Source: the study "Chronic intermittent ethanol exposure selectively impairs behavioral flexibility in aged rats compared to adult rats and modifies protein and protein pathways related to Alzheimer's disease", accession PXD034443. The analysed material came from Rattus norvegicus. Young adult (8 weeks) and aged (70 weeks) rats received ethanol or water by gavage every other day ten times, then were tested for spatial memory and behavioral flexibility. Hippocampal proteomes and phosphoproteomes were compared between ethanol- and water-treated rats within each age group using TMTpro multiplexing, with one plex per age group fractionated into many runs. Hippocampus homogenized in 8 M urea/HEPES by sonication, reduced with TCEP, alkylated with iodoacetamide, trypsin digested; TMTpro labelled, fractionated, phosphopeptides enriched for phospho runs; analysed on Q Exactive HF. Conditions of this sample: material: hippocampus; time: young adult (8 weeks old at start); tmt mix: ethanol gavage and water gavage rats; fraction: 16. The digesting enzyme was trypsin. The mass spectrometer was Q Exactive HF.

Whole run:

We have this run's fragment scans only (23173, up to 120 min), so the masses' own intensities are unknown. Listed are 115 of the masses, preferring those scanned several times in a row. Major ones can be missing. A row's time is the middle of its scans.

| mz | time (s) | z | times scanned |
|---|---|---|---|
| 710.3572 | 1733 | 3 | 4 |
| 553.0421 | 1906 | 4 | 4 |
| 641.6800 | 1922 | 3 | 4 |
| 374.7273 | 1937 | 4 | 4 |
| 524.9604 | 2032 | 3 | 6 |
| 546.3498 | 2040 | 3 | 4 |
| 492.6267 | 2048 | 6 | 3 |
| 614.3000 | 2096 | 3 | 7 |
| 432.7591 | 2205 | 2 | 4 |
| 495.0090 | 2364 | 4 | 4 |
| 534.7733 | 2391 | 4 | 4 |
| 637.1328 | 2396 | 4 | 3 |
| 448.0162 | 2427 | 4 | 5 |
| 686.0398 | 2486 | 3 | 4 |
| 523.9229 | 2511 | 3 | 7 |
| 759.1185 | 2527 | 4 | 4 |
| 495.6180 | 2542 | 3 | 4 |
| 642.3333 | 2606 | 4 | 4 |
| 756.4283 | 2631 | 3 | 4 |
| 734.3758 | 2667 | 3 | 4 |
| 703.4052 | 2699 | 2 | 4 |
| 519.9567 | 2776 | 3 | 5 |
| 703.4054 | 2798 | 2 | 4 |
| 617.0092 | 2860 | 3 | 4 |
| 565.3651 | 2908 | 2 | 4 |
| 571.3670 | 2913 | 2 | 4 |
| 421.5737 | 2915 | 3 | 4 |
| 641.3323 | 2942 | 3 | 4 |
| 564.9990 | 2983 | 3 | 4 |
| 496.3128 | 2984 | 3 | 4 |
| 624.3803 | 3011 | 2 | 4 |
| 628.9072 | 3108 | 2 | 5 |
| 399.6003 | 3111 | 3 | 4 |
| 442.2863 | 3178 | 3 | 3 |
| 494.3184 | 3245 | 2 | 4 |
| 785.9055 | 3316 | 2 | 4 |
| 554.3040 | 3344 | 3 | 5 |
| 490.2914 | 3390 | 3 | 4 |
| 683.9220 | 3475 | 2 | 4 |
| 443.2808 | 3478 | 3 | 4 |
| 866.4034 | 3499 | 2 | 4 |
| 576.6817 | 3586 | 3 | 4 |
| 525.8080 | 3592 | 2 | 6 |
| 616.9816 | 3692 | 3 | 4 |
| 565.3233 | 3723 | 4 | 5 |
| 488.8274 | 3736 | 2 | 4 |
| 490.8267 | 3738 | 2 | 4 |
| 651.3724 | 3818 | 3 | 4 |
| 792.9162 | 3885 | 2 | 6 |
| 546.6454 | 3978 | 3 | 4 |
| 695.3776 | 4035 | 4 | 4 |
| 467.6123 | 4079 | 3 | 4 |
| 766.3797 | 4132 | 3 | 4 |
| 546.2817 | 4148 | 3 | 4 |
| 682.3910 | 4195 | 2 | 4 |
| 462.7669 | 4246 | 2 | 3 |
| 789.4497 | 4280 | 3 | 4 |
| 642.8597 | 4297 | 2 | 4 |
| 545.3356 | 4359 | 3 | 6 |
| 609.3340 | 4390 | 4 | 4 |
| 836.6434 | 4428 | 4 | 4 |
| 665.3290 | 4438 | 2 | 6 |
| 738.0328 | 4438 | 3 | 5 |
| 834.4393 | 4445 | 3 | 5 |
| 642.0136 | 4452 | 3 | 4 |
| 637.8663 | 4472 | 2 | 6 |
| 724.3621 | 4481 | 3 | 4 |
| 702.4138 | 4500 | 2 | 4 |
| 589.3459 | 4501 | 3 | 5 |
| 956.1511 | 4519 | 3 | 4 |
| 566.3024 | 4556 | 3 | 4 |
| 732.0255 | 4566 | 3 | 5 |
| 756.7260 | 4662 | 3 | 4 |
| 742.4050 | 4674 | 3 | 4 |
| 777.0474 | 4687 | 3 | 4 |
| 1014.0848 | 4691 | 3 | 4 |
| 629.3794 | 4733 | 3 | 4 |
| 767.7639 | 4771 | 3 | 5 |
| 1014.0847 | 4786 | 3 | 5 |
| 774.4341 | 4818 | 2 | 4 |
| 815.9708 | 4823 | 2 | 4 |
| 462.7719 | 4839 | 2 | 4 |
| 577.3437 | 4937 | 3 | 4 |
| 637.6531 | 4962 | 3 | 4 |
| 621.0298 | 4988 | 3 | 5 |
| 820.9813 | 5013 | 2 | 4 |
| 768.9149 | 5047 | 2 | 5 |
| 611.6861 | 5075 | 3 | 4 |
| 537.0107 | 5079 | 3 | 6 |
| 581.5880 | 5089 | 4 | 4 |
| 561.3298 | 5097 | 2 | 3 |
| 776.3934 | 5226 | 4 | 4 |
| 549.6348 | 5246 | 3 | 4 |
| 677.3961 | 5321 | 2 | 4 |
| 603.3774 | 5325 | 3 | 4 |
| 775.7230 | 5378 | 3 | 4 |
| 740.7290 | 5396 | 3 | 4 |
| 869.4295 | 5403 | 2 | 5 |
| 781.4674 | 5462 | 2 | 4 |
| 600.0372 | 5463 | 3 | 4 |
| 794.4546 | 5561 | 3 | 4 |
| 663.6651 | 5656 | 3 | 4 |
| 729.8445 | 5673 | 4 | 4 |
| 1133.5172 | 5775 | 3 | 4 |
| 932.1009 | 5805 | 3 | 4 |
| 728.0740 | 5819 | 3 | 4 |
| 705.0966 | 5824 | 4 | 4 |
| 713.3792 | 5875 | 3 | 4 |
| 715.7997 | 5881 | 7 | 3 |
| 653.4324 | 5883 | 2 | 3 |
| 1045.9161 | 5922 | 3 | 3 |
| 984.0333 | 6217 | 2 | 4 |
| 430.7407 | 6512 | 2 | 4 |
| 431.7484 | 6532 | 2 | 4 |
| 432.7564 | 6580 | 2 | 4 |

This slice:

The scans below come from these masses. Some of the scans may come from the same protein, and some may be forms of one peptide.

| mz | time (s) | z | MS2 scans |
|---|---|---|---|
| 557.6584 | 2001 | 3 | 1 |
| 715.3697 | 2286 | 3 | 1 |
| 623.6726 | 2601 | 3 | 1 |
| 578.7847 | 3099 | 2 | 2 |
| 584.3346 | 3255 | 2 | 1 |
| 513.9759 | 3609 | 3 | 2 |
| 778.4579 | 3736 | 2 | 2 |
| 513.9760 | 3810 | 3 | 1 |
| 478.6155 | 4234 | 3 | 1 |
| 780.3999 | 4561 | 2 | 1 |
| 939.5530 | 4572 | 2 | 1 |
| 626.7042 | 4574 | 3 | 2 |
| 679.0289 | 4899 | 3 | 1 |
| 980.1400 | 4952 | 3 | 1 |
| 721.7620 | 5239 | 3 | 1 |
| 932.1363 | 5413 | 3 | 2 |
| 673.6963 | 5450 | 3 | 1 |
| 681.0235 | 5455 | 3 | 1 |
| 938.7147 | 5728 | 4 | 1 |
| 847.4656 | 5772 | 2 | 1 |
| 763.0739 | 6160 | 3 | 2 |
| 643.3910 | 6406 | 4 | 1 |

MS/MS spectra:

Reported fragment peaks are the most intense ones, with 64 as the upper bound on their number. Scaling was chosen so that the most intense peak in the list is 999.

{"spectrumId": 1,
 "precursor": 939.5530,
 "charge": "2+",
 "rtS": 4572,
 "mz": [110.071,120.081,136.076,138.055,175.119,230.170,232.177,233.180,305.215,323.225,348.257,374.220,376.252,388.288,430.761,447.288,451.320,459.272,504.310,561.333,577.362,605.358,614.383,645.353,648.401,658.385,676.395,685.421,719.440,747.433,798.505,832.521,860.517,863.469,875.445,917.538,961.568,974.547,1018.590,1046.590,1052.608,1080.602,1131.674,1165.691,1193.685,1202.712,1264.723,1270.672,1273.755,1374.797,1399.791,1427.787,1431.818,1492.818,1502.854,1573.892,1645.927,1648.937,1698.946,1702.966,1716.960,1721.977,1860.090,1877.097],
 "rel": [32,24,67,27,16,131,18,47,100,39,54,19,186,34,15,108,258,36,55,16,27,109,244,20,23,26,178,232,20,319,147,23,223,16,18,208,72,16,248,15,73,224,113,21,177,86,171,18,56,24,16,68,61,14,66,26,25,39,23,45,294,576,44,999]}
Possible identities:
1) [TMTpro]-AAGTAALGYLAYK[TMTpro] - almost certain, 99%
Matched peaks: 136.076 -> imm. Y, 305.215 -> cleaved tag, 348.257 -> a1, 376.252 -> b1, 447.288 -> b2, 451.320 -> y1, 504.310 -> b3, 577.362 -> a4, 605.358 -> b4, 614.383 -> y2, 648.401 -> a5, 658.385 -> b5-H2O, 676.395 -> b5, 685.421 -> y3, 719.440 -> a6, 747.433 -> b6, 798.505 -> y4, 832.521 -> a7, 860.517 -> b7, 917.538 -> b8, 961.568 -> y5, 1018.590 -> y6, 1052.608 -> a9, 1080.602 -> b9, 1131.674 -> y7, 1165.691 -> a10, 1193.685 -> b10, 1202.712 -> y8, 1264.723 -> b11, 1273.755 -> y9, 1374.797 -> y10, 1399.791 -> a12, 1427.787 -> b12, 1431.818 -> y11, 1502.854 -> y12

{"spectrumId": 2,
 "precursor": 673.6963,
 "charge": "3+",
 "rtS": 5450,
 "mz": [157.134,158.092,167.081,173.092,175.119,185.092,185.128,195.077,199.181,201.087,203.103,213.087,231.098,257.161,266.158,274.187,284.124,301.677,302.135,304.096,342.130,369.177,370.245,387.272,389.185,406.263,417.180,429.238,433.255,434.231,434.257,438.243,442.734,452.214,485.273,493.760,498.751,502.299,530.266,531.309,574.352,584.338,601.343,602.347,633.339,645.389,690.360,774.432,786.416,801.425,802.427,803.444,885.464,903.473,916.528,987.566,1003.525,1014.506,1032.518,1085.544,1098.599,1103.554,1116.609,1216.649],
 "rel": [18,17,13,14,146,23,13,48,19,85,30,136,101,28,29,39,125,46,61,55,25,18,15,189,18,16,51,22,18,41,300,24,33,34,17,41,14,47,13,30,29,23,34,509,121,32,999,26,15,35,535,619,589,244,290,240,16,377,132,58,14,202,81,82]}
Possible identities:
1) [TMTpro]-EPAAETEALLGMDLVR - almost certain, 99%
Matched peaks: 157.134 -> int(AL-CO), 158.092 -> y1-NH3, 173.092 -> int(AE-CO), 175.119 -> y1, 185.128 -> int(AL), 201.087 -> int(AE), 203.103 -> int(ET-CO), 213.087 -> int(ET-H2O), 231.098 -> int(ET), 257.161 -> y2-NH3, 274.187 -> y2, 284.124 -> int(AET-H2O), 302.135 -> int(AET), 304.096 -> int(GMD), 369.177 -> int(PAAE), 370.245 -> y3-NH3, 387.272 -> y3, 406.263 -> a1, 417.180 -> int(LGMD), 434.257 -> b1, 485.273 -> y4-NH3, 502.299 -> y4, 531.309 -> b2, 574.352 -> a3, 584.338 -> b3-H2O, 602.347 -> b3, 633.339 -> y5, 690.360 -> y6, 774.432 -> a5, 786.416 -> y7-NH3, 802.427 -> b5, 803.444 -> y7, 885.464 -> b6-H2O, 903.473 -> b6, 916.528 -> y8, 987.566 -> y9, 1014.506 -> b7-H2O, 1032.518 -> b7, 1085.544 -> b8-H2O, 1098.599 -> y10-H2O, 1103.554 -> b8, 1116.609 -> y10, 1216.649 -> b9

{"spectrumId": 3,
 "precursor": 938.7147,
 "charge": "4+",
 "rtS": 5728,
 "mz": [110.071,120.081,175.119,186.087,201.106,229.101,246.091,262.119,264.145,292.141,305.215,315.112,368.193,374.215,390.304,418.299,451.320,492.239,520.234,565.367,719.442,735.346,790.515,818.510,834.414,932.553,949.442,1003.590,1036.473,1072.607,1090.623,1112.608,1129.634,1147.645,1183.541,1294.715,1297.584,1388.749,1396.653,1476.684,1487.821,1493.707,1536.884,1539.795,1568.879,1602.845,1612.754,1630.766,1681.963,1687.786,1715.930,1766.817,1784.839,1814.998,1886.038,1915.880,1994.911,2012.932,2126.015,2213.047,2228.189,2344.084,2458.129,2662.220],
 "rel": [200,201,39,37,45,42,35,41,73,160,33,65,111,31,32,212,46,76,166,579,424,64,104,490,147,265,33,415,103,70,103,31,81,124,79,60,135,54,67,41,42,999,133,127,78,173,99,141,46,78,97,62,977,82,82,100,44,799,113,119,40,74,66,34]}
Possible identities:
1) [TMTpro]-IFPGVNASGFNMSIPMPGHPVNFSDVTMEQAR - almost certain, 99%
Matched peaks: 110.071 -> imm. H, 120.081 -> imm. F, 175.119 -> y1, 186.087 -> int(NA), 201.106 -> int(PM-CO), 229.101 -> int(PM), 246.091 -> int(NM), 262.119 -> int(FN), 292.141 -> int(PGH), 305.215 -> cleaved tag, 368.193 -> int(PGVN), 374.215 -> y3, 390.304 -> a1, 418.299 -> b1, 520.234 -> int(PMPGH), 565.367 -> b2, 719.442 -> b4, 735.346 -> y6, 790.515 -> a5, 818.510 -> b5, 834.414 -> y7, 932.553 -> b6, 949.442 -> y8, 1003.590 -> b7, 1036.473 -> y9, 1072.607 -> b8-H2O, 1090.623 -> b8, 1129.634 -> b9-H2O, 1147.645 -> b9, 1183.541 -> y10, 1294.715 -> b10, 1297.584 -> y11, 1396.653 -> y12, 1476.684 -> y13-NH3, 1493.707 -> y13, 1539.795 -> b12, 1612.754 -> y14-H2O, 1630.766 -> y14, 1687.786 -> y15, 1766.817 -> y16-H2O, 1784.839 -> y16, 1915.880 -> y17, 1994.911 -> y18-H2O, 2012.932 -> y18, 2126.015 -> y19, 2213.047 -> y20, 2344.084 -> y21, 2458.129 -> y22, 2662.220 -> y24

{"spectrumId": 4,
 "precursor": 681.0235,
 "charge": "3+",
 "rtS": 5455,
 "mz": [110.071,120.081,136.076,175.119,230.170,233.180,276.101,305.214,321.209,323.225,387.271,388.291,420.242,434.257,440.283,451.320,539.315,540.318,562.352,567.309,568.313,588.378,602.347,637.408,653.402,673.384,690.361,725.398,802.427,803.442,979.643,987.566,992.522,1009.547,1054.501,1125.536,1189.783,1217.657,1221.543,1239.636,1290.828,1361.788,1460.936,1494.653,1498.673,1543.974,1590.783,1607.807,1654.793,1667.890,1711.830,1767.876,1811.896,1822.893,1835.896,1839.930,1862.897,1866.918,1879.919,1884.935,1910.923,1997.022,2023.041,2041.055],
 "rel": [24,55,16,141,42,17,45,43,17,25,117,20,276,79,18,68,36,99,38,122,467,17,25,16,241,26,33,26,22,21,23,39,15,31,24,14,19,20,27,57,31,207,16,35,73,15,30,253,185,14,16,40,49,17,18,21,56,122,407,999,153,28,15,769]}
Against scan 2, this peptide measures about 21.98 Da heavier. Shared peaks include that scan's b1, b3, b5, y1, y3, y6, y7 and y9. Shifted by that mass: scan 2's b7 to 1054.501, b8 to 1125.536.
Possible identities:
1) [TMTpro]-EPAAETEALLGMDLVR + a sodium ion in place of a proton (+21.982 Da) (site open) - highly likely, 90%
Matched peaks: 175.119 -> y1, 305.214 -> cleaved tag, 387.271 -> y3, 434.257 -> b1, 602.347 -> b3, 673.384 -> b4, 690.361 -> y6, 802.427 -> b5, 803.442 -> y7, 987.566 -> y9, 1054.501 -> b7, 1125.536 -> b8, 1239.636 -> y11, 1590.783 -> y15-NH3, 1607.807 -> y15, 1654.793 -> b13, 1767.876 -> b14, 2041.055 -> prec

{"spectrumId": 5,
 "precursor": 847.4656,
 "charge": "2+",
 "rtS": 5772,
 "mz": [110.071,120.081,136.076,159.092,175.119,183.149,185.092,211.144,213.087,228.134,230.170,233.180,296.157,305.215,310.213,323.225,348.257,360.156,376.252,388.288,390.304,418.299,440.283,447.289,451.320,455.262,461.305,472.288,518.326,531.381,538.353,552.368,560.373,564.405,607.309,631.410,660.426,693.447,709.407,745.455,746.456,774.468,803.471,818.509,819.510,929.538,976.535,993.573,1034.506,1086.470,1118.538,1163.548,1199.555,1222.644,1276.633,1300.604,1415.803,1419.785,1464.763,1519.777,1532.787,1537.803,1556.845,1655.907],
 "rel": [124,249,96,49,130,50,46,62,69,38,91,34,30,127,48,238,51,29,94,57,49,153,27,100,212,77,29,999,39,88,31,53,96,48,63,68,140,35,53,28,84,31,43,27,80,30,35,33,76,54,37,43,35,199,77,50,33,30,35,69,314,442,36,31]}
Possible identities:
1) [TMTpro]-LLEWFNDPSLR - almost certain, 99%
Matched peaks: 120.081 -> imm. F, 159.092 -> imm. W, 175.119 -> y1, 305.215 -> cleaved tag, 390.304 -> a1, 418.299 -> b1, 455.262 -> y4-NH3, 472.288 -> y4, 531.381 -> b2, 660.426 -> b3, 993.573 -> b5, 1034.506 -> y8, 1163.548 -> y9, 1222.644 -> b7, 1276.633 -> y10

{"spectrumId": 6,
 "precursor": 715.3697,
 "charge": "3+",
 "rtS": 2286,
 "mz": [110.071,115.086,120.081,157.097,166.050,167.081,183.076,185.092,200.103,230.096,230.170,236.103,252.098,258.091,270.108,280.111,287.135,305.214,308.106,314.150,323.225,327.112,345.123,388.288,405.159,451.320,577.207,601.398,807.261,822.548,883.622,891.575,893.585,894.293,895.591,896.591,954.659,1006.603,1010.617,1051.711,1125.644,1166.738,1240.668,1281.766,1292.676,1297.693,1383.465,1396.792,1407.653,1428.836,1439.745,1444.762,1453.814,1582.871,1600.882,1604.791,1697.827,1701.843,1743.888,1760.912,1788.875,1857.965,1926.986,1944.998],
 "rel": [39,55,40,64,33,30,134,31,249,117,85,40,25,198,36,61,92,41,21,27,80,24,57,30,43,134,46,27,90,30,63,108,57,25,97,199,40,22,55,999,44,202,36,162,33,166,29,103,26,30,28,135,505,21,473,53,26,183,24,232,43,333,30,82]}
Possible identities:
1) AQSPC[Carbamidomethyl]FGDDDPAK[TMTpro]K[TMTpro] - almost certain, 99%
Matched peaks: 120.081 -> imm. F, 157.097 -> int(SP-CO), 167.081 -> int(SP-H2O), 183.076 -> b2-NH3, 185.092 -> int(SP), 200.103 -> b2, 230.096 -> int(PC[Carbamidomethyl]-CO), 258.091 -> int(PC[Carbamidomethyl]), 270.108 -> b3-NH3, 280.111 -> int(C[Carbamidomethyl]F-CO), 287.135 -> b3, 305.214 -> cleaved tag, 308.106 -> int(C[Carbamidomethyl]F), 327.112 -> int(SPC[Carbamidomethyl]-H2O), 345.123 -> int(SPC[Carbamidomethyl]), 405.159 -> int(PC[Carbamidomethyl]F), 451.320 -> y1, 577.207 -> int(PC[Carbamidomethyl]FGD), 601.398 -> int(PAK[TMTpro]), 883.622 -> y2, 954.659 -> y3, 1051.711 -> y4, 1166.738 -> y5, 1281.766 -> y6, 1396.792 -> y7, 1453.814 -> y8, 1582.871 -> y9-H2O, 1600.882 -> y9, 1743.888 -> y10-NH3, 1760.912 -> y10, 1857.965 -> y11, 1926.986 -> y12-H2O, 1944.998 -> y12

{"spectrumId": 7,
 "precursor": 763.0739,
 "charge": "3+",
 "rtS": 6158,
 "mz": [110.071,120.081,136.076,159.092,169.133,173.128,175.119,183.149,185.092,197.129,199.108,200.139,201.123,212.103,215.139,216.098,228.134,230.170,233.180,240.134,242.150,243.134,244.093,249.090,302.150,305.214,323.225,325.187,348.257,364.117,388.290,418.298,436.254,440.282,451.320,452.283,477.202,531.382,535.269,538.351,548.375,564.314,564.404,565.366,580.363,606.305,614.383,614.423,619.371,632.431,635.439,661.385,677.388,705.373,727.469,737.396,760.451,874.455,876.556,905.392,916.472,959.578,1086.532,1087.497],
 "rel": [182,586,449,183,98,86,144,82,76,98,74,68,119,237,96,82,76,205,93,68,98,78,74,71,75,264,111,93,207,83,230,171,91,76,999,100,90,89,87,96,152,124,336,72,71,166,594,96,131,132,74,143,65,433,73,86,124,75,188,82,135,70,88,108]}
Possible identities:
1) M[Oxidation]TDLLEEGVTVIENIYK[TMTpro] - highly likely, 85%
Matched peaks: 136.076 -> imm. Y, 185.092 -> b2-CH4SO, 249.090 -> b2, 305.214 -> cleaved tag, 364.117 -> b3, 451.320 -> y1, 477.202 -> b4, 614.383 -> y2, 727.469 -> y3, 905.392 -> b8, 1087.497 -> b10-H2O

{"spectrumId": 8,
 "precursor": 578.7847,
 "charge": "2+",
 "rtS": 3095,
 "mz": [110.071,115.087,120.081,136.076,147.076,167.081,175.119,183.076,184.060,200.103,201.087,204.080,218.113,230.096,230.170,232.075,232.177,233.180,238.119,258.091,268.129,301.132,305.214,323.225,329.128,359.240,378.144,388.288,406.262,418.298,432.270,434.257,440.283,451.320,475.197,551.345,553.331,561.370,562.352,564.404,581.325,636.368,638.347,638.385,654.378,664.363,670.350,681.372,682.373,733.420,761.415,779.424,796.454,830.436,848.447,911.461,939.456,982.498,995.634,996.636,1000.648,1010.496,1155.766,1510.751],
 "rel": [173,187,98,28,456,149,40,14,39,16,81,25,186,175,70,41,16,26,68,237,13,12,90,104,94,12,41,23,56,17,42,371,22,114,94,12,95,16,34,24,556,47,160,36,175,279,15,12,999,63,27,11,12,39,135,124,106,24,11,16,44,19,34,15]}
Possible identities:
1) [TMTpro]-EFTPC[Carbamidomethyl]AQ - almost certain, 99%
Matched peaks: 120.081 -> imm. F, 147.076 -> y1, 200.103 -> y2-H2O, 201.087 -> y2-NH3, 204.080 -> int(C[Carbamidomethyl]A-CO), 218.113 -> y2, 230.096 -> int(PC[Carbamidomethyl]-CO), 232.075 -> int(C[Carbamidomethyl]A), 258.091 -> int(PC[Carbamidomethyl]), 305.214 -> cleaved tag, 329.128 -> int(PC[Carbamidomethyl]A), 378.144 -> y3, 406.262 -> a1, 434.257 -> b1, 475.197 -> y4, 553.331 -> a2, 581.325 -> b2, 654.378 -> a3, 664.363 -> b3-H2O, 682.373 -> b3, 761.415 -> b4-H2O, 779.424 -> b4, 911.461 -> a5, 939.456 -> b5, 982.498 -> a6, 1010.496 -> b6

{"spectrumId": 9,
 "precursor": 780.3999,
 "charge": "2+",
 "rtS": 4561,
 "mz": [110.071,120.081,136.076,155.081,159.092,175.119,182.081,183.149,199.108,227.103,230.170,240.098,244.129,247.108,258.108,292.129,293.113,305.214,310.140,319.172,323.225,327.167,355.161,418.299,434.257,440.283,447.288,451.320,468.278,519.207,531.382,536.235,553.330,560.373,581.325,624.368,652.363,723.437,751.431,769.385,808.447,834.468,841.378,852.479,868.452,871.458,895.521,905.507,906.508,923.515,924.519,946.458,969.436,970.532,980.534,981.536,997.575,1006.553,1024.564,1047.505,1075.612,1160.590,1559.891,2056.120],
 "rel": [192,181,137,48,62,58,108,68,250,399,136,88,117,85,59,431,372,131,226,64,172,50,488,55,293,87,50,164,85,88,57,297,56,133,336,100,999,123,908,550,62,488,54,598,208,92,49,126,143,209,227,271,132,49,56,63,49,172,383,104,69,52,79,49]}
Possible identities:
1) [TMTpro]-EFAVTATPEQY - almost certain, 99%
Matched peaks: 120.081 -> imm. F, 136.076 -> imm. Y, 182.081 -> y1, 199.108 -> int(TP), 227.103 -> int(PE), 240.098 -> int(EQ-H2O), 258.108 -> int(EQ), 292.129 -> y2-H2O, 293.113 -> y2-NH3, 305.214 -> cleaved tag, 310.140 -> y2, 355.161 -> int(PEQ), 434.257 -> b1, 519.207 -> y4-NH3, 536.235 -> y4, 553.330 -> a2, 581.325 -> b2, 624.368 -> a3, 652.363 -> b3, 723.437 -> a4, 751.431 -> b4, 834.468 -> b5-H2O, 852.479 -> b5, 895.521 -> a6, 905.507 -> b6-H2O, 906.508 -> b6-H2O isotope, 923.515 -> b6, 924.519 -> b6 isotope, 1006.553 -> b7-H2O, 1024.564 -> b7

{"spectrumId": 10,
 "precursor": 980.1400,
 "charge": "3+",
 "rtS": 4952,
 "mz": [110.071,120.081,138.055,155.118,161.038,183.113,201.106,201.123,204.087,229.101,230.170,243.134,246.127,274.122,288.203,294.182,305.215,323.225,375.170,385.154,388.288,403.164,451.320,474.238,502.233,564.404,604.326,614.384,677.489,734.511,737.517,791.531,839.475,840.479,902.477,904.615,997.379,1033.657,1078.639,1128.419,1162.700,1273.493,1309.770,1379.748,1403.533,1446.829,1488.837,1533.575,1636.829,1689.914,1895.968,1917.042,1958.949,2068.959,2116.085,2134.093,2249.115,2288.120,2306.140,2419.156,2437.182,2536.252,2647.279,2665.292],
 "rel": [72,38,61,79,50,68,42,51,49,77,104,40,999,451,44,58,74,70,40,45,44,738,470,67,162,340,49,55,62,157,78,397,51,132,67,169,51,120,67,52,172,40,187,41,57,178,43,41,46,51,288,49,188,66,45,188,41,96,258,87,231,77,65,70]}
Possible identities:
1) C[Carbamidomethyl]IEVMGDGC[Carbamidomethyl]LNNEHFEELGGILK[TMTpro] - almost certain, 99%
Matched peaks: 110.071 -> imm. H, 120.081 -> imm. F, 243.134 -> int(IE), 246.127 -> a2, 274.122 -> b2, 305.215 -> cleaved tag, 375.170 -> a3, 385.154 -> b3-H2O, 403.164 -> b3, 451.320 -> y1, 474.238 -> a4, 502.233 -> b4, 564.404 -> y2, 677.489 -> y3, 734.511 -> y4, 791.531 -> y5, 902.477 -> y13^2, 904.615 -> y6, 1033.657 -> y7, 1162.700 -> y8, 1309.770 -> y9, 1446.829 -> y10, 1689.914 -> y12, 1917.042 -> y14, 2116.085 -> y16-H2O, 2134.093 -> y16, 2249.115 -> y17, 2288.120 -> y18-H2O, 2306.140 -> y18, 2419.156 -> y19-H2O, 2437.182 -> y19, 2536.252 -> y20, 2647.279 -> y21-H2O, 2665.292 -> y21

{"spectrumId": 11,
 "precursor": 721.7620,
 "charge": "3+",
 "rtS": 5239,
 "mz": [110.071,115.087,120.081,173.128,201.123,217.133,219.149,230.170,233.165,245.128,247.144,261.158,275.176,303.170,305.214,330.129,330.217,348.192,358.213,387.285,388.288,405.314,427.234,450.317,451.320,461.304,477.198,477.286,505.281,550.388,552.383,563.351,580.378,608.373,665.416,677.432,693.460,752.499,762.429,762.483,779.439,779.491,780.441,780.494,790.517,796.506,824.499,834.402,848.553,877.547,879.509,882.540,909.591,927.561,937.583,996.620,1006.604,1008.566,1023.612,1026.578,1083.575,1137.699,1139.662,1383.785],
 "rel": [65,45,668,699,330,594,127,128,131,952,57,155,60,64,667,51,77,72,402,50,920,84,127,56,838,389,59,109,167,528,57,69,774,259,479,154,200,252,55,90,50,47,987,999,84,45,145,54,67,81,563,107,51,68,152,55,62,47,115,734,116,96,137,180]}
Possible identities:
1) SIFK[TMTpro]PFIFVDDVK[TMTpro] - almost certain, 99%
Matched peaks: 120.081 -> imm. F, 173.128 -> a2, 201.123 -> b2, 217.133 -> int(PF-CO), 219.149 -> int(FV-CO), 233.165 -> int(IF-CO), 245.128 -> int(PF), 247.144 -> int(FV), 261.158 -> int(IF), 305.214 -> cleaved tag, 330.129 -> int(VDD), 348.192 -> b3, 358.213 -> int(PFI), 451.320 -> y1, 477.198 -> int(FVDD), 505.281 -> y6-NH3^2, 550.388 -> y2, 552.383 -> int(FK[TMTpro]-CO), 580.378 -> int(FK[TMTpro]), 665.416 -> y3, 677.432 -> int(FK[TMTpro]P), 693.460 -> int(IFK[TMTpro]), 752.499 -> a4, 762.429 -> y4-H2O, 762.483 -> b4-H2O, 780.441 -> y4, 780.494 -> b4, 790.517 -> int(IFK[TMTpro]P), 824.499 -> int(FK[TMTpro]PF), 877.547 -> b5, 879.509 -> y5, 1006.604 -> b6-H2O, 1008.566 -> y6-H2O, 1026.578 -> y6, 1137.699 -> b7, 1139.662 -> y7, 1383.785 -> y9

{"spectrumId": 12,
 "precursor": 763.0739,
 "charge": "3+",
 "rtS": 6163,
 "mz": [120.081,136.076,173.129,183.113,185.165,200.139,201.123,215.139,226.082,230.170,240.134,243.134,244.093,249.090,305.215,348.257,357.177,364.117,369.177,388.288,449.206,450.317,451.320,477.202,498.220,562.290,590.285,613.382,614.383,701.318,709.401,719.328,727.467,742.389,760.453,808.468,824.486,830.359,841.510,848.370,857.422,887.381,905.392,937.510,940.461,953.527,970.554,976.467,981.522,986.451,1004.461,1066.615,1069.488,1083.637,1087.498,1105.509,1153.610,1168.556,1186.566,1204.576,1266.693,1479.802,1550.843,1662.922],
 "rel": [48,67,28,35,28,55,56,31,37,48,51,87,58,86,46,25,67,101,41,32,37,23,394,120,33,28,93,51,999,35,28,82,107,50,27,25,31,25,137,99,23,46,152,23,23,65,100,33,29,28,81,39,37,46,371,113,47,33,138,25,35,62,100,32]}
The same precursor as scan 7 and at about the same time. The peaks in common include that scan's b2, b3, b4, b8, y1, y2 and y3.
Possible identities:
1) M[Oxidation]TDLLEEGVTVIENIYK[TMTpro] - almost certain, 99%
Matched peaks: 136.076 -> imm. Y, 173.129 -> int(VT-CO), 183.113 -> int(VT-H2O), 201.123 -> int(VT), 215.139 -> int(LE-CO), 226.082 -> int(EN-H2O), 243.134 -> int(LE), 244.093 -> int(EN), 249.090 -> b2, 305.215 -> cleaved tag, 357.177 -> int(IEN), 364.117 -> b3, 449.206 -> a4, 451.320 -> y1, 477.202 -> b4, 562.290 -> a5, 590.285 -> b5, 614.383 -> y2, 701.318 -> b6-H2O, 719.328 -> b6, 727.467 -> y3, 824.486 -> y4-NH3, 830.359 -> b7-H2O, 841.510 -> y4, 848.370 -> b7, 887.381 -> b8-H2O, 905.392 -> b8, 940.461 -> b9-CH4SO, 953.527 -> y5-NH3, 970.554 -> y5, 976.467 -> a9, 986.451 -> b9-H2O, 1004.461 -> b9, 1066.615 -> y6-NH3, 1083.637 -> y6, 1087.498 -> b10-H2O, 1105.509 -> b10, 1186.566 -> b11-H2O, 1204.576 -> b11

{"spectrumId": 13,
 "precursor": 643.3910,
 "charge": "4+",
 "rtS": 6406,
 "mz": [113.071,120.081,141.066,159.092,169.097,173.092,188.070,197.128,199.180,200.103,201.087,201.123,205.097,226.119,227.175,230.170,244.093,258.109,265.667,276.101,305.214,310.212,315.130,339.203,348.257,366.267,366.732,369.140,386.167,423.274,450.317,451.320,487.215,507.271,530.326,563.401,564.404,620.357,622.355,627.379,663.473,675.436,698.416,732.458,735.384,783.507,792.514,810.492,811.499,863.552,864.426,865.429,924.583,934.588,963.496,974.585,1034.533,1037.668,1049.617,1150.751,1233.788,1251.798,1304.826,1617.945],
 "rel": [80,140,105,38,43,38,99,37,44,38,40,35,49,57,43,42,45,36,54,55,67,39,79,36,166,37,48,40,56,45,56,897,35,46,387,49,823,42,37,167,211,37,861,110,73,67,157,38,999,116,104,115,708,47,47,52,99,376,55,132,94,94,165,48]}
Possible identities:
1) [TMTpro]-PQPAILLLTAAQDAAEVLK[TMTpro] - almost certain, 99%
Matched peaks: 169.097 -> int(PA), 173.092 -> int(TA), 199.180 -> int(IL-CO), 200.103 -> int(AQ), 201.087 -> int(AE), 226.119 -> int(QP), 227.175 -> int(IL), 244.093 -> int(QD), 258.109 -> int(DAA), 305.214 -> cleaved tag, 315.130 -> int(AQD), 386.167 -> int(AAQD), 423.274 -> y5-H2O^2, 451.320 -> y1, 530.326 -> b2, 564.404 -> y2, 627.379 -> b3, 663.473 -> y3, 698.416 -> b4, 783.507 -> a5, 792.514 -> y4, 811.499 -> b5, 863.552 -> y5, 924.583 -> b6, 934.588 -> y6, 1037.668 -> b7, 1049.617 -> y7, 1150.751 -> b8, 1233.788 -> b9-H2O, 1251.798 -> b9, 1304.826 -> b10-H2O

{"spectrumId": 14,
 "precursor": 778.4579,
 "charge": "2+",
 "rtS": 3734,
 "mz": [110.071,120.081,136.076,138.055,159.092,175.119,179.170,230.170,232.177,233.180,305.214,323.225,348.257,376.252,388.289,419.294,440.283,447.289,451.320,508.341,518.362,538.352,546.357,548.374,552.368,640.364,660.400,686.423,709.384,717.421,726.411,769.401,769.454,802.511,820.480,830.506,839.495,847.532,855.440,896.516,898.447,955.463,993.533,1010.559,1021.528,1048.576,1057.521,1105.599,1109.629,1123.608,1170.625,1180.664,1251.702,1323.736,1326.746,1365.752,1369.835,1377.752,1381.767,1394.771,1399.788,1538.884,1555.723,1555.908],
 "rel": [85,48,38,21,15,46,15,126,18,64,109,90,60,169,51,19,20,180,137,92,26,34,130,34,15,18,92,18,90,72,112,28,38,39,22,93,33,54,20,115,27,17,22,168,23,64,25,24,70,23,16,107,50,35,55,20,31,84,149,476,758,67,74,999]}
Possible identities:
1) [TMTpro]-AAVNGLW[Dioxidation]GK[TMTpro] - highly likely, 90%
Matched peaks: 159.092 -> imm. W, 305.214 -> cleaved tag, 348.257 -> a1, 376.252 -> b1, 419.294 -> a2, 447.289 -> b2, 451.320 -> y1, 508.341 -> y2, 518.362 -> a3, 546.357 -> b3, 660.400 -> b4, 709.384 -> y3-NH3, 717.421 -> b5, 726.411 -> y3, 769.454 -> prec-H2O^2, 802.511 -> a6, 830.506 -> b6, 839.495 -> y4, 896.516 -> y5, 993.533 -> y6-NH3, 1010.559 -> y6, 1048.576 -> b7, 1105.599 -> b8, 1109.629 -> y7, 1180.664 -> y8, 1555.908 -> prec

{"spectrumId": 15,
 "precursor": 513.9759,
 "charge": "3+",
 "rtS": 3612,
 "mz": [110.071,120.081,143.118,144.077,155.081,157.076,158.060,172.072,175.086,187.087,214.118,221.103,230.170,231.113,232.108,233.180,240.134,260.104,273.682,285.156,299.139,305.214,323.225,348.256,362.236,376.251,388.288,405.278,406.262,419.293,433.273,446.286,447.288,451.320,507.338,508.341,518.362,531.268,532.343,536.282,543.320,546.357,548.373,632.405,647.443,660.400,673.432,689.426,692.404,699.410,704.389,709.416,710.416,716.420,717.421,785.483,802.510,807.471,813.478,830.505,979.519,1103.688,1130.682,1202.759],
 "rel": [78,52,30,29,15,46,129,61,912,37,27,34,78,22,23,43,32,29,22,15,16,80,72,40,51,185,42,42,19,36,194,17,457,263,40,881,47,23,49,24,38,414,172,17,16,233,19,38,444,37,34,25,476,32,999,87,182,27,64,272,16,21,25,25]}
Against scan 14, this peptide measures about 16.00 Da lighter. Shared peaks include scan 14's b1, b2, b3, b4, b5, b6, y1 and y2. Moved by the same mass: scan 14's y3 to 710.416.
Possible identities:
1) [TMTpro]-AAVNGLW[Oxidation]GK[TMTpro] - highly likely, 90%
Matched peaks: 144.077 -> int(NG-CO), 172.072 -> int(NG), 214.118 -> int(VN), 232.108 -> int(W[Oxidation]G-CO), 260.104 -> int(W[Oxidation]G), 285.156 -> int(AVN), 305.214 -> cleaved tag, 348.256 -> a1, 376.251 -> b1, 419.293 -> a2, 447.288 -> b2, 451.320 -> y1, 508.341 -> y2, 518.362 -> a3, 546.357 -> b3, 632.405 -> a4, 660.400 -> b4, 689.426 -> a5, 692.404 -> y3-H2O, 699.410 -> b5-H2O, 710.416 -> y3, 717.421 -> b5, 802.510 -> a6, 813.478 -> b6-NH3, 830.505 -> b6

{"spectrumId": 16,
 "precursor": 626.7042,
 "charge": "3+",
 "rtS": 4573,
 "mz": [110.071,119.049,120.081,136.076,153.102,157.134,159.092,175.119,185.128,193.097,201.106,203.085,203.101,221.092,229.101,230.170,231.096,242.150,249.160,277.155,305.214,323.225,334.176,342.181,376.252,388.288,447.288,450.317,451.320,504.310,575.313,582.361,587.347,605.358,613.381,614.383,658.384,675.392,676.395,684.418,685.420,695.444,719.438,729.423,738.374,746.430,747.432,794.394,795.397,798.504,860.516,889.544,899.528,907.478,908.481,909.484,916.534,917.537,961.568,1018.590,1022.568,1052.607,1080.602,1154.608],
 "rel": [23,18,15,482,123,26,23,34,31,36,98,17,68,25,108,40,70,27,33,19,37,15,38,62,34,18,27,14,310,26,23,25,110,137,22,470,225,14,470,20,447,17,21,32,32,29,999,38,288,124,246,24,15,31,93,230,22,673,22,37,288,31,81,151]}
The same neutral mass as scan 1, at another charge and at about the same time. The peaks in common include that scan's b8, b9, y1, y2, y3, y4, y5 and y6.
Possible identities:
1) [TMTpro]-AAGTAALGYLAYK[TMTpro] - almost certain, 99%
Matched peaks: 136.076 -> imm. Y, 157.134 -> int(AL-CO), 185.128 -> int(AL), 193.097 -> int(GY-CO), 221.092 -> int(GY), 242.150 -> int(ALG), 249.160 -> int(YL-CO), 277.155 -> int(YL), 305.214 -> cleaved tag, 334.176 -> int(LGY), 376.252 -> b1, 447.288 -> b2, 451.320 -> y1, 504.310 -> b3, 587.347 -> b4-H2O, 605.358 -> b4, 614.383 -> y2, 658.384 -> b5-H2O, 676.395 -> b5, 685.420 -> y3, 719.438 -> a6, 729.423 -> b6-H2O, 747.432 -> b6, 798.504 -> y4, 860.516 -> b7, 889.544 -> a8, 899.528 -> b8-H2O, 917.537 -> b8, 961.568 -> y5, 1018.590 -> y6, 1052.607 -> a9, 1080.602 -> b9

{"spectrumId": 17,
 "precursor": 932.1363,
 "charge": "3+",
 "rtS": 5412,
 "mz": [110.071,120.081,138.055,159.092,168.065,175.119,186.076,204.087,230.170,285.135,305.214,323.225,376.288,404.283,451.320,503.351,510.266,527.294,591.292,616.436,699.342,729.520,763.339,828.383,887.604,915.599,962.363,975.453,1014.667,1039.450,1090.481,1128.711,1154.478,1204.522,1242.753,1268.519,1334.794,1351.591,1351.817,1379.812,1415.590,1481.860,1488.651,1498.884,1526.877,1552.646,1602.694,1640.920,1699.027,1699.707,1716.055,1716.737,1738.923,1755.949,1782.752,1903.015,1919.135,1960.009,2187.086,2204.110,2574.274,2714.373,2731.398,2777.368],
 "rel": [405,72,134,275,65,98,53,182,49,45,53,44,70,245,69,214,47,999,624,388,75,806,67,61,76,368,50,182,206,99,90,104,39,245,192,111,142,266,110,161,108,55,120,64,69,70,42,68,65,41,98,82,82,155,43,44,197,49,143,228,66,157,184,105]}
Possible identities:
1) [TMTpro]-VVLLWVNNHFNDFEGDPAM[Oxidation]TR - almost certain, 99%
Matched peaks: 110.071 -> imm. H, 120.081 -> imm. F, 159.092 -> imm. W, 175.119 -> y1, 285.135 -> int(HF), 305.214 -> cleaved tag, 376.288 -> a1, 404.283 -> b1, 503.351 -> b2, 527.294 -> y5-CH4SO, 591.292 -> y5, 616.436 -> b3, 699.342 -> y7-CH4SO, 729.520 -> b4, 763.339 -> y7, 828.383 -> y8-CH4SO, 887.604 -> a5, 915.599 -> b5, 975.453 -> y9-CH4SO, 1014.667 -> b6, 1039.450 -> y9, 1090.481 -> y10-CH4SO, 1128.711 -> b7, 1154.478 -> y10, 1204.522 -> y11-CH4SO, 1242.753 -> b8, 1268.519 -> y11, 1351.591 -> y12-CH4SO, 1351.817 -> a9, 1379.812 -> b9, 1415.590 -> y12, 1488.651 -> y13-CH4SO, 1498.884 -> a10, 1526.877 -> b10, 1552.646 -> y13, 1602.694 -> y14-CH4SO, 1640.920 -> b11, 1716.737 -> y15-CH4SO, 1738.923 -> b12-NH3, 1755.949 -> b12, 1903.015 -> b13, 2187.086 -> b16-NH3, 2204.110 -> b16

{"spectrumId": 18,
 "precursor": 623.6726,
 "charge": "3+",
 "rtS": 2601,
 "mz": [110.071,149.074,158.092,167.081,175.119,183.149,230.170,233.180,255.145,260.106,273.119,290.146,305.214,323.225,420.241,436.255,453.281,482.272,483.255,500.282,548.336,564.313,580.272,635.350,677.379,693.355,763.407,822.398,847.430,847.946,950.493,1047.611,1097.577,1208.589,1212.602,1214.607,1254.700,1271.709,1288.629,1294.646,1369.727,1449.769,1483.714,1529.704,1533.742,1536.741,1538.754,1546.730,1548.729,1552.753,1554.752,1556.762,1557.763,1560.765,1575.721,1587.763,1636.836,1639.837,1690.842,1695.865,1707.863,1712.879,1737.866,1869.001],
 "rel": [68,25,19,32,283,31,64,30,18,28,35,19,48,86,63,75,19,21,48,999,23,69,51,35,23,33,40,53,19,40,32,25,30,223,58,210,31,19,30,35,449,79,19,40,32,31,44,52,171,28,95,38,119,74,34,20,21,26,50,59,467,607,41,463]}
Possible identities:
1) [TMTpro]-DC[Carbamidomethyl]LEK[TMTpro]DPIDR - almost certain, 99%
Matched peaks: 158.092 -> y1-NH3, 175.119 -> y1, 273.119 -> y2-NH3, 290.146 -> y2, 305.214 -> cleaved tag, 420.241 -> b1, 482.272 -> y4-H2O, 483.255 -> y4-NH3, 500.282 -> y4, 580.272 -> b2, 677.379 -> int(EK[TMTpro]D), 693.355 -> b3, 822.398 -> b4, 847.946 -> b9^2, 1047.611 -> y6, 1254.700 -> b5, 1369.727 -> b6, 1449.769 -> y9, 1869.001 -> prec

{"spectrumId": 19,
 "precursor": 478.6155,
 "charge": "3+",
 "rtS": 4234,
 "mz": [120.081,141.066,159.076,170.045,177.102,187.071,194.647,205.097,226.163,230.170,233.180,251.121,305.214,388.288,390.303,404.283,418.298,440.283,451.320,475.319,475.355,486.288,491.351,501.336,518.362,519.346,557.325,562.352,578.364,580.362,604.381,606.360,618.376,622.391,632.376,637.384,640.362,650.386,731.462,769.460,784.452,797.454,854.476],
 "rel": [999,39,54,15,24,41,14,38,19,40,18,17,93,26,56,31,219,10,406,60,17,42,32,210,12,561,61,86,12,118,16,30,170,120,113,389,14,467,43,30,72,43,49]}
Possible identities:
1) [TMTpro]-LTMFGEK[TMTpro] - almost certain, 99%
Matched peaks: 120.081 -> imm. F, 159.076 -> int(GE-CO), 177.102 -> int(FG-CO), 187.071 -> int(GE), 205.097 -> int(FG), 226.163 -> y1^2, 305.214 -> cleaved tag, 390.303 -> a1, 418.298 -> b1, 451.320 -> y1, 491.351 -> a2, 501.336 -> b2-H2O, 519.346 -> b2, 562.352 -> y2-H2O, 580.362 -> y2, 622.391 -> a3, 632.376 -> b3-H2O, 637.384 -> y3, 650.386 -> b3, 769.460 -> a4, 784.452 -> y4, 797.454 -> b4, 854.476 -> b5

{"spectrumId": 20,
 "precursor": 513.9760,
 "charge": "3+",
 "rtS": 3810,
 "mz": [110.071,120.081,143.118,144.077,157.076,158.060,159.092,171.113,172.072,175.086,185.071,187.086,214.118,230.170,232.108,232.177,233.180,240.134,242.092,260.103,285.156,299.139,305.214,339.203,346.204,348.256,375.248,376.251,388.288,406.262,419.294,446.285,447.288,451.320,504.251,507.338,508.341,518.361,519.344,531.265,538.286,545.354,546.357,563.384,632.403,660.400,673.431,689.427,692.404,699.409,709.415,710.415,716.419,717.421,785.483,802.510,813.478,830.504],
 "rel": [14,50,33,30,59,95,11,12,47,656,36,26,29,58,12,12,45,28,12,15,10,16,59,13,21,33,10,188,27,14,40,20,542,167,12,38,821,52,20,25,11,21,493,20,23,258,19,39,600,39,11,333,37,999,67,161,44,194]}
Same precursor as scan 15, but 3 min later. Recurring here: that scan's b2, b3, b4, b5, b6, y1, y2 and y3.
Possible identities:
1) [TMTpro]-AAVNGLW[Oxidation]GK[TMTpro] - highly likely, 90%
Matched peaks: 143.118 -> int(AV-CO), 144.077 -> int(NG-CO), 159.092 -> imm. W, 171.113 -> int(AV), 172.072 -> int(NG), 214.118 -> int(VN), 232.108 -> int(W[Oxidation]G-CO), 260.103 -> int(W[Oxidation]G), 285.156 -> int(AVN), 305.214 -> cleaved tag, 348.256 -> a1, 376.251 -> b1, 419.294 -> a2, 447.288 -> b2, 451.320 -> y1, 508.341 -> y2, 518.361 -> a3, 546.357 -> b3, 632.403 -> a4, 660.400 -> b4, 689.427 -> a5, 692.404 -> y3-H2O, 699.409 -> b5-H2O, 710.415 -> y3, 717.421 -> b5, 802.510 -> a6, 813.478 -> b6-NH3, 830.504 -> b6

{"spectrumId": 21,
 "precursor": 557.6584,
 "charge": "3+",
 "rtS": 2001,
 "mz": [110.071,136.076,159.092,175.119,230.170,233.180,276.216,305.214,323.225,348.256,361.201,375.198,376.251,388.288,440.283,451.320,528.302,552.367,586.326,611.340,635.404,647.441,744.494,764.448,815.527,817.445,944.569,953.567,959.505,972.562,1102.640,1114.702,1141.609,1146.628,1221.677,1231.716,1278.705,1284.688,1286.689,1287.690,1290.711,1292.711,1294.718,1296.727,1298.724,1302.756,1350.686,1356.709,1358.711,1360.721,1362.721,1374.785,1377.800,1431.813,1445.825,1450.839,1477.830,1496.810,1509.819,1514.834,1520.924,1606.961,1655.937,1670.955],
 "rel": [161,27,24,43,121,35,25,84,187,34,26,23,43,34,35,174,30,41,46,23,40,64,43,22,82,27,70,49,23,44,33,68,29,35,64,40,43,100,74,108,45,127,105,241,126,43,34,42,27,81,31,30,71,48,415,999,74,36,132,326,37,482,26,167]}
Possible identities: unidentified

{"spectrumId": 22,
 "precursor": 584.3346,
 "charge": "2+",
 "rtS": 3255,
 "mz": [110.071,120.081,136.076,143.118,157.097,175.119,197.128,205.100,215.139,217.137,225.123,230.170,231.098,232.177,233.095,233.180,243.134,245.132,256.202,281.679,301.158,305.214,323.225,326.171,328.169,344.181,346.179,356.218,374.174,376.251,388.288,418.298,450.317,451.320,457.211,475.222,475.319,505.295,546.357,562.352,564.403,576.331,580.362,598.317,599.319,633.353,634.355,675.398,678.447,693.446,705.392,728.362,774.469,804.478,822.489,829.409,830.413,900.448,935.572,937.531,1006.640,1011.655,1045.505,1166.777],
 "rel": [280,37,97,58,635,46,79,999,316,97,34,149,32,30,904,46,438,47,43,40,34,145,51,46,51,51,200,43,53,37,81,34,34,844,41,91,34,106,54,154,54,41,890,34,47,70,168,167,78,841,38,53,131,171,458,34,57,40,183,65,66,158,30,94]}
Possible identities:
1) TMLELEK[TMTpro] - almost certain, 98%
Matched peaks: 205.100 -> a2, 215.139 -> int(LE-CO), 217.137 -> int(ML-CO), 225.123 -> int(LE-H2O), 233.095 -> b2, 243.134 -> int(LE), 245.132 -> int(ML), 305.214 -> cleaved tag, 328.169 -> b3-H2O, 346.179 -> b3, 356.218 -> int(LEL), 374.174 -> int(MLE), 451.320 -> y1, 457.211 -> b4-H2O, 475.222 -> b4, 562.352 -> y2-H2O, 580.362 -> y2, 693.446 -> y3, 804.478 -> y4-H2O, 822.489 -> y4, 935.572 -> y5

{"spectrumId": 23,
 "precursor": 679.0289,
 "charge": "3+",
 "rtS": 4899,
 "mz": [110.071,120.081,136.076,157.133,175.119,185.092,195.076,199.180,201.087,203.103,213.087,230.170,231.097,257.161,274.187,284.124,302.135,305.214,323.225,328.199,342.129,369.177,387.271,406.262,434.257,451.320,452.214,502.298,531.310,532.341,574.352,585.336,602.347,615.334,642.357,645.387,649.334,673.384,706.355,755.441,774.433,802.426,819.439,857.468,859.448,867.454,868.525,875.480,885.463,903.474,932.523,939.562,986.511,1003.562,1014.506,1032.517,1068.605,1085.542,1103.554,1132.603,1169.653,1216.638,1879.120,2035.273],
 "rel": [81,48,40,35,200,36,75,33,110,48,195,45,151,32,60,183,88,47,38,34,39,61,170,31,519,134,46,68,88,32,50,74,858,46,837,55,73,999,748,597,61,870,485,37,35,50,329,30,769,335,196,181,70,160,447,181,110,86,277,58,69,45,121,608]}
Compared with scan 2, the neutral mass is about 16.00 Da heavier. The peaks in common include scan 2's b6, b7, b8, b9, y1, y2, y3 and y4. Shifted by that mass: that scan's y5 to 649.334, y6 to 706.355, y7 to 819.439, y8 to 932.523, y9 to 1003.562.
Possible identities:
1) [TMTpro]-EPAAETEALLGM[Oxidation]DLVR - almost certain, 99%
Matched peaks: 175.119 -> y1, 201.087 -> int(AE), 203.103 -> int(ET-CO), 213.087 -> int(ET-H2O), 231.097 -> int(ET), 257.161 -> y2-NH3, 274.187 -> y2, 284.124 -> int(AET-H2O), 302.135 -> int(AET), 305.214 -> cleaved tag, 369.177 -> int(PAAE), 387.271 -> y3, 406.262 -> a1, 434.257 -> b1, 502.298 -> y4, 531.310 -> b2, 574.352 -> a3, 585.336 -> y5-CH4SO, 602.347 -> b3, 642.357 -> y6-CH4SO, 645.387 -> a4, 649.334 -> y5, 673.384 -> b4, 706.355 -> y6, 755.441 -> y7-CH4SO, 774.433 -> a5, 802.426 -> b5, 819.439 -> y7, 868.525 -> y8-CH4SO, 875.480 -> a6, 885.463 -> b6-H2O, 903.474 -> b6, 932.523 -> y8, 939.562 -> y9-CH4SO, 1003.562 -> y9, 1014.506 -> b7-H2O, 1032.517 -> b7, 1068.605 -> y10-CH4SO, 1085.542 -> b8-H2O, 1103.554 -> b8, 1132.603 -> y10, 1169.653 -> y11-CH4SO, 1216.638 -> b9

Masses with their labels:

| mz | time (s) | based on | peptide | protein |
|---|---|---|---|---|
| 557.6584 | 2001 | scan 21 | unknown | - |
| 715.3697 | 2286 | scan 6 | AQSPC[Carbamidomethyl]FGDDDPAK[TMTpro]K[TMTpro] | Scrn1 |
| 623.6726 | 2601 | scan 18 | [TMTpro]-DC[Carbamidomethyl]LEK[TMTpro]DPIDR | Rapgef2 |
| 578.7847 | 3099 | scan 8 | [TMTpro]-EFTPC[Carbamidomethyl]AQ | Hbb (or a close relative) |
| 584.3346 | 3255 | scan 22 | TMLELEK[TMTpro] | Scrn1 |
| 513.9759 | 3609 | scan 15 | [TMTpro]-AAVNGLW[Oxidation]GK[TMTpro] | Hbb (or a close relative) |
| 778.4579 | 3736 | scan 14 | [TMTpro]-AAVNGLW[Dioxidation]GK[TMTpro] | Hbb (or a close relative) |
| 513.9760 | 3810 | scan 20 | [TMTpro]-AAVNGLW[Oxidation]GK[TMTpro] | Hbb (or a close relative) |
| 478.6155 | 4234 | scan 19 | [TMTpro]-LTMFGEK[TMTpro] | Rlc-a (or a close relative) |
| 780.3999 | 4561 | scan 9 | [TMTpro]-EFAVTATPEQY | Rapgef2 |
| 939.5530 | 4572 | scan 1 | [TMTpro]-AAGTAALGYLAYK[TMTpro] | Cisd1 |
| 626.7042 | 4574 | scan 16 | [TMTpro]-AAGTAALGYLAYK[TMTpro] | Cisd1 |
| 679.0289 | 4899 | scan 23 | [TMTpro]-EPAAETEALLGM[Oxidation]DLVR | Scrn1 |
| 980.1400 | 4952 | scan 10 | C[Carbamidomethyl]IEVMGDGC[Carbamidomethyl]LNNEHFEELGGILK[TMTpro] | Ipo5 |
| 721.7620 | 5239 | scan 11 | SIFK[TMTpro]PFIFVDDVK[TMTpro] | Scrn1 |
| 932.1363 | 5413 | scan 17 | [TMTpro]-VVLLWVNNHFNDFEGDPAM[Oxidation]TR | Rapgef2 |
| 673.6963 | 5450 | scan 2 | [TMTpro]-EPAAETEALLGMDLVR | Scrn1 |
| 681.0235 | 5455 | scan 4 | [TMTpro]-EPAAETEALLGMDLVR with a sodium ion in place of a proton (+21.982 Da); the site is not settled | Scrn1 |
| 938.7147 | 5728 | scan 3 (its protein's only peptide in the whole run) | [TMTpro]-IFPGVNASGFNMSIPMPGHPVNFSDVTMEQAR | Atg7 (rests on one peptide) |
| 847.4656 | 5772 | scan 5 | [TMTpro]-LLEWFNDPSLR | Rapgef2 |
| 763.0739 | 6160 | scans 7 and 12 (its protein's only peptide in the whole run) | M[Oxidation]TDLLEEGVTVIENIYK[TMTpro] | Stxbp3 (rests on one peptide) |
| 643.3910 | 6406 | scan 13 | [TMTpro]-PQPAILLLTAAQDAAEVLK[TMTpro] | Tor1aip1 |

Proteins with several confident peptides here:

- Scans 2, 4, 6, 11, 22 and 23: 4 peptides of Secernin-1 (Scrn1, Q6AY84). These scans cover residues 99-114, 303-315, 320-333 and 371-377 of its 414 residues.
- Scans 5, 9, 17 and 18: 4 peptides of Rap guanine nucleotide exchange factor 2 (Rapgef2, F1M386). These scans cover residues 109-118, 316-326, 332-352 and 640-650 of its 1496 residues.
- Scans 8, 14, 15 and 20: 2 peptides of Hemoglobin subunit beta-1 (Hbb, P02091). These scans cover residues 10-18 and 122-128 of its 147 residues. 1 of the peptides could also come from a close relative.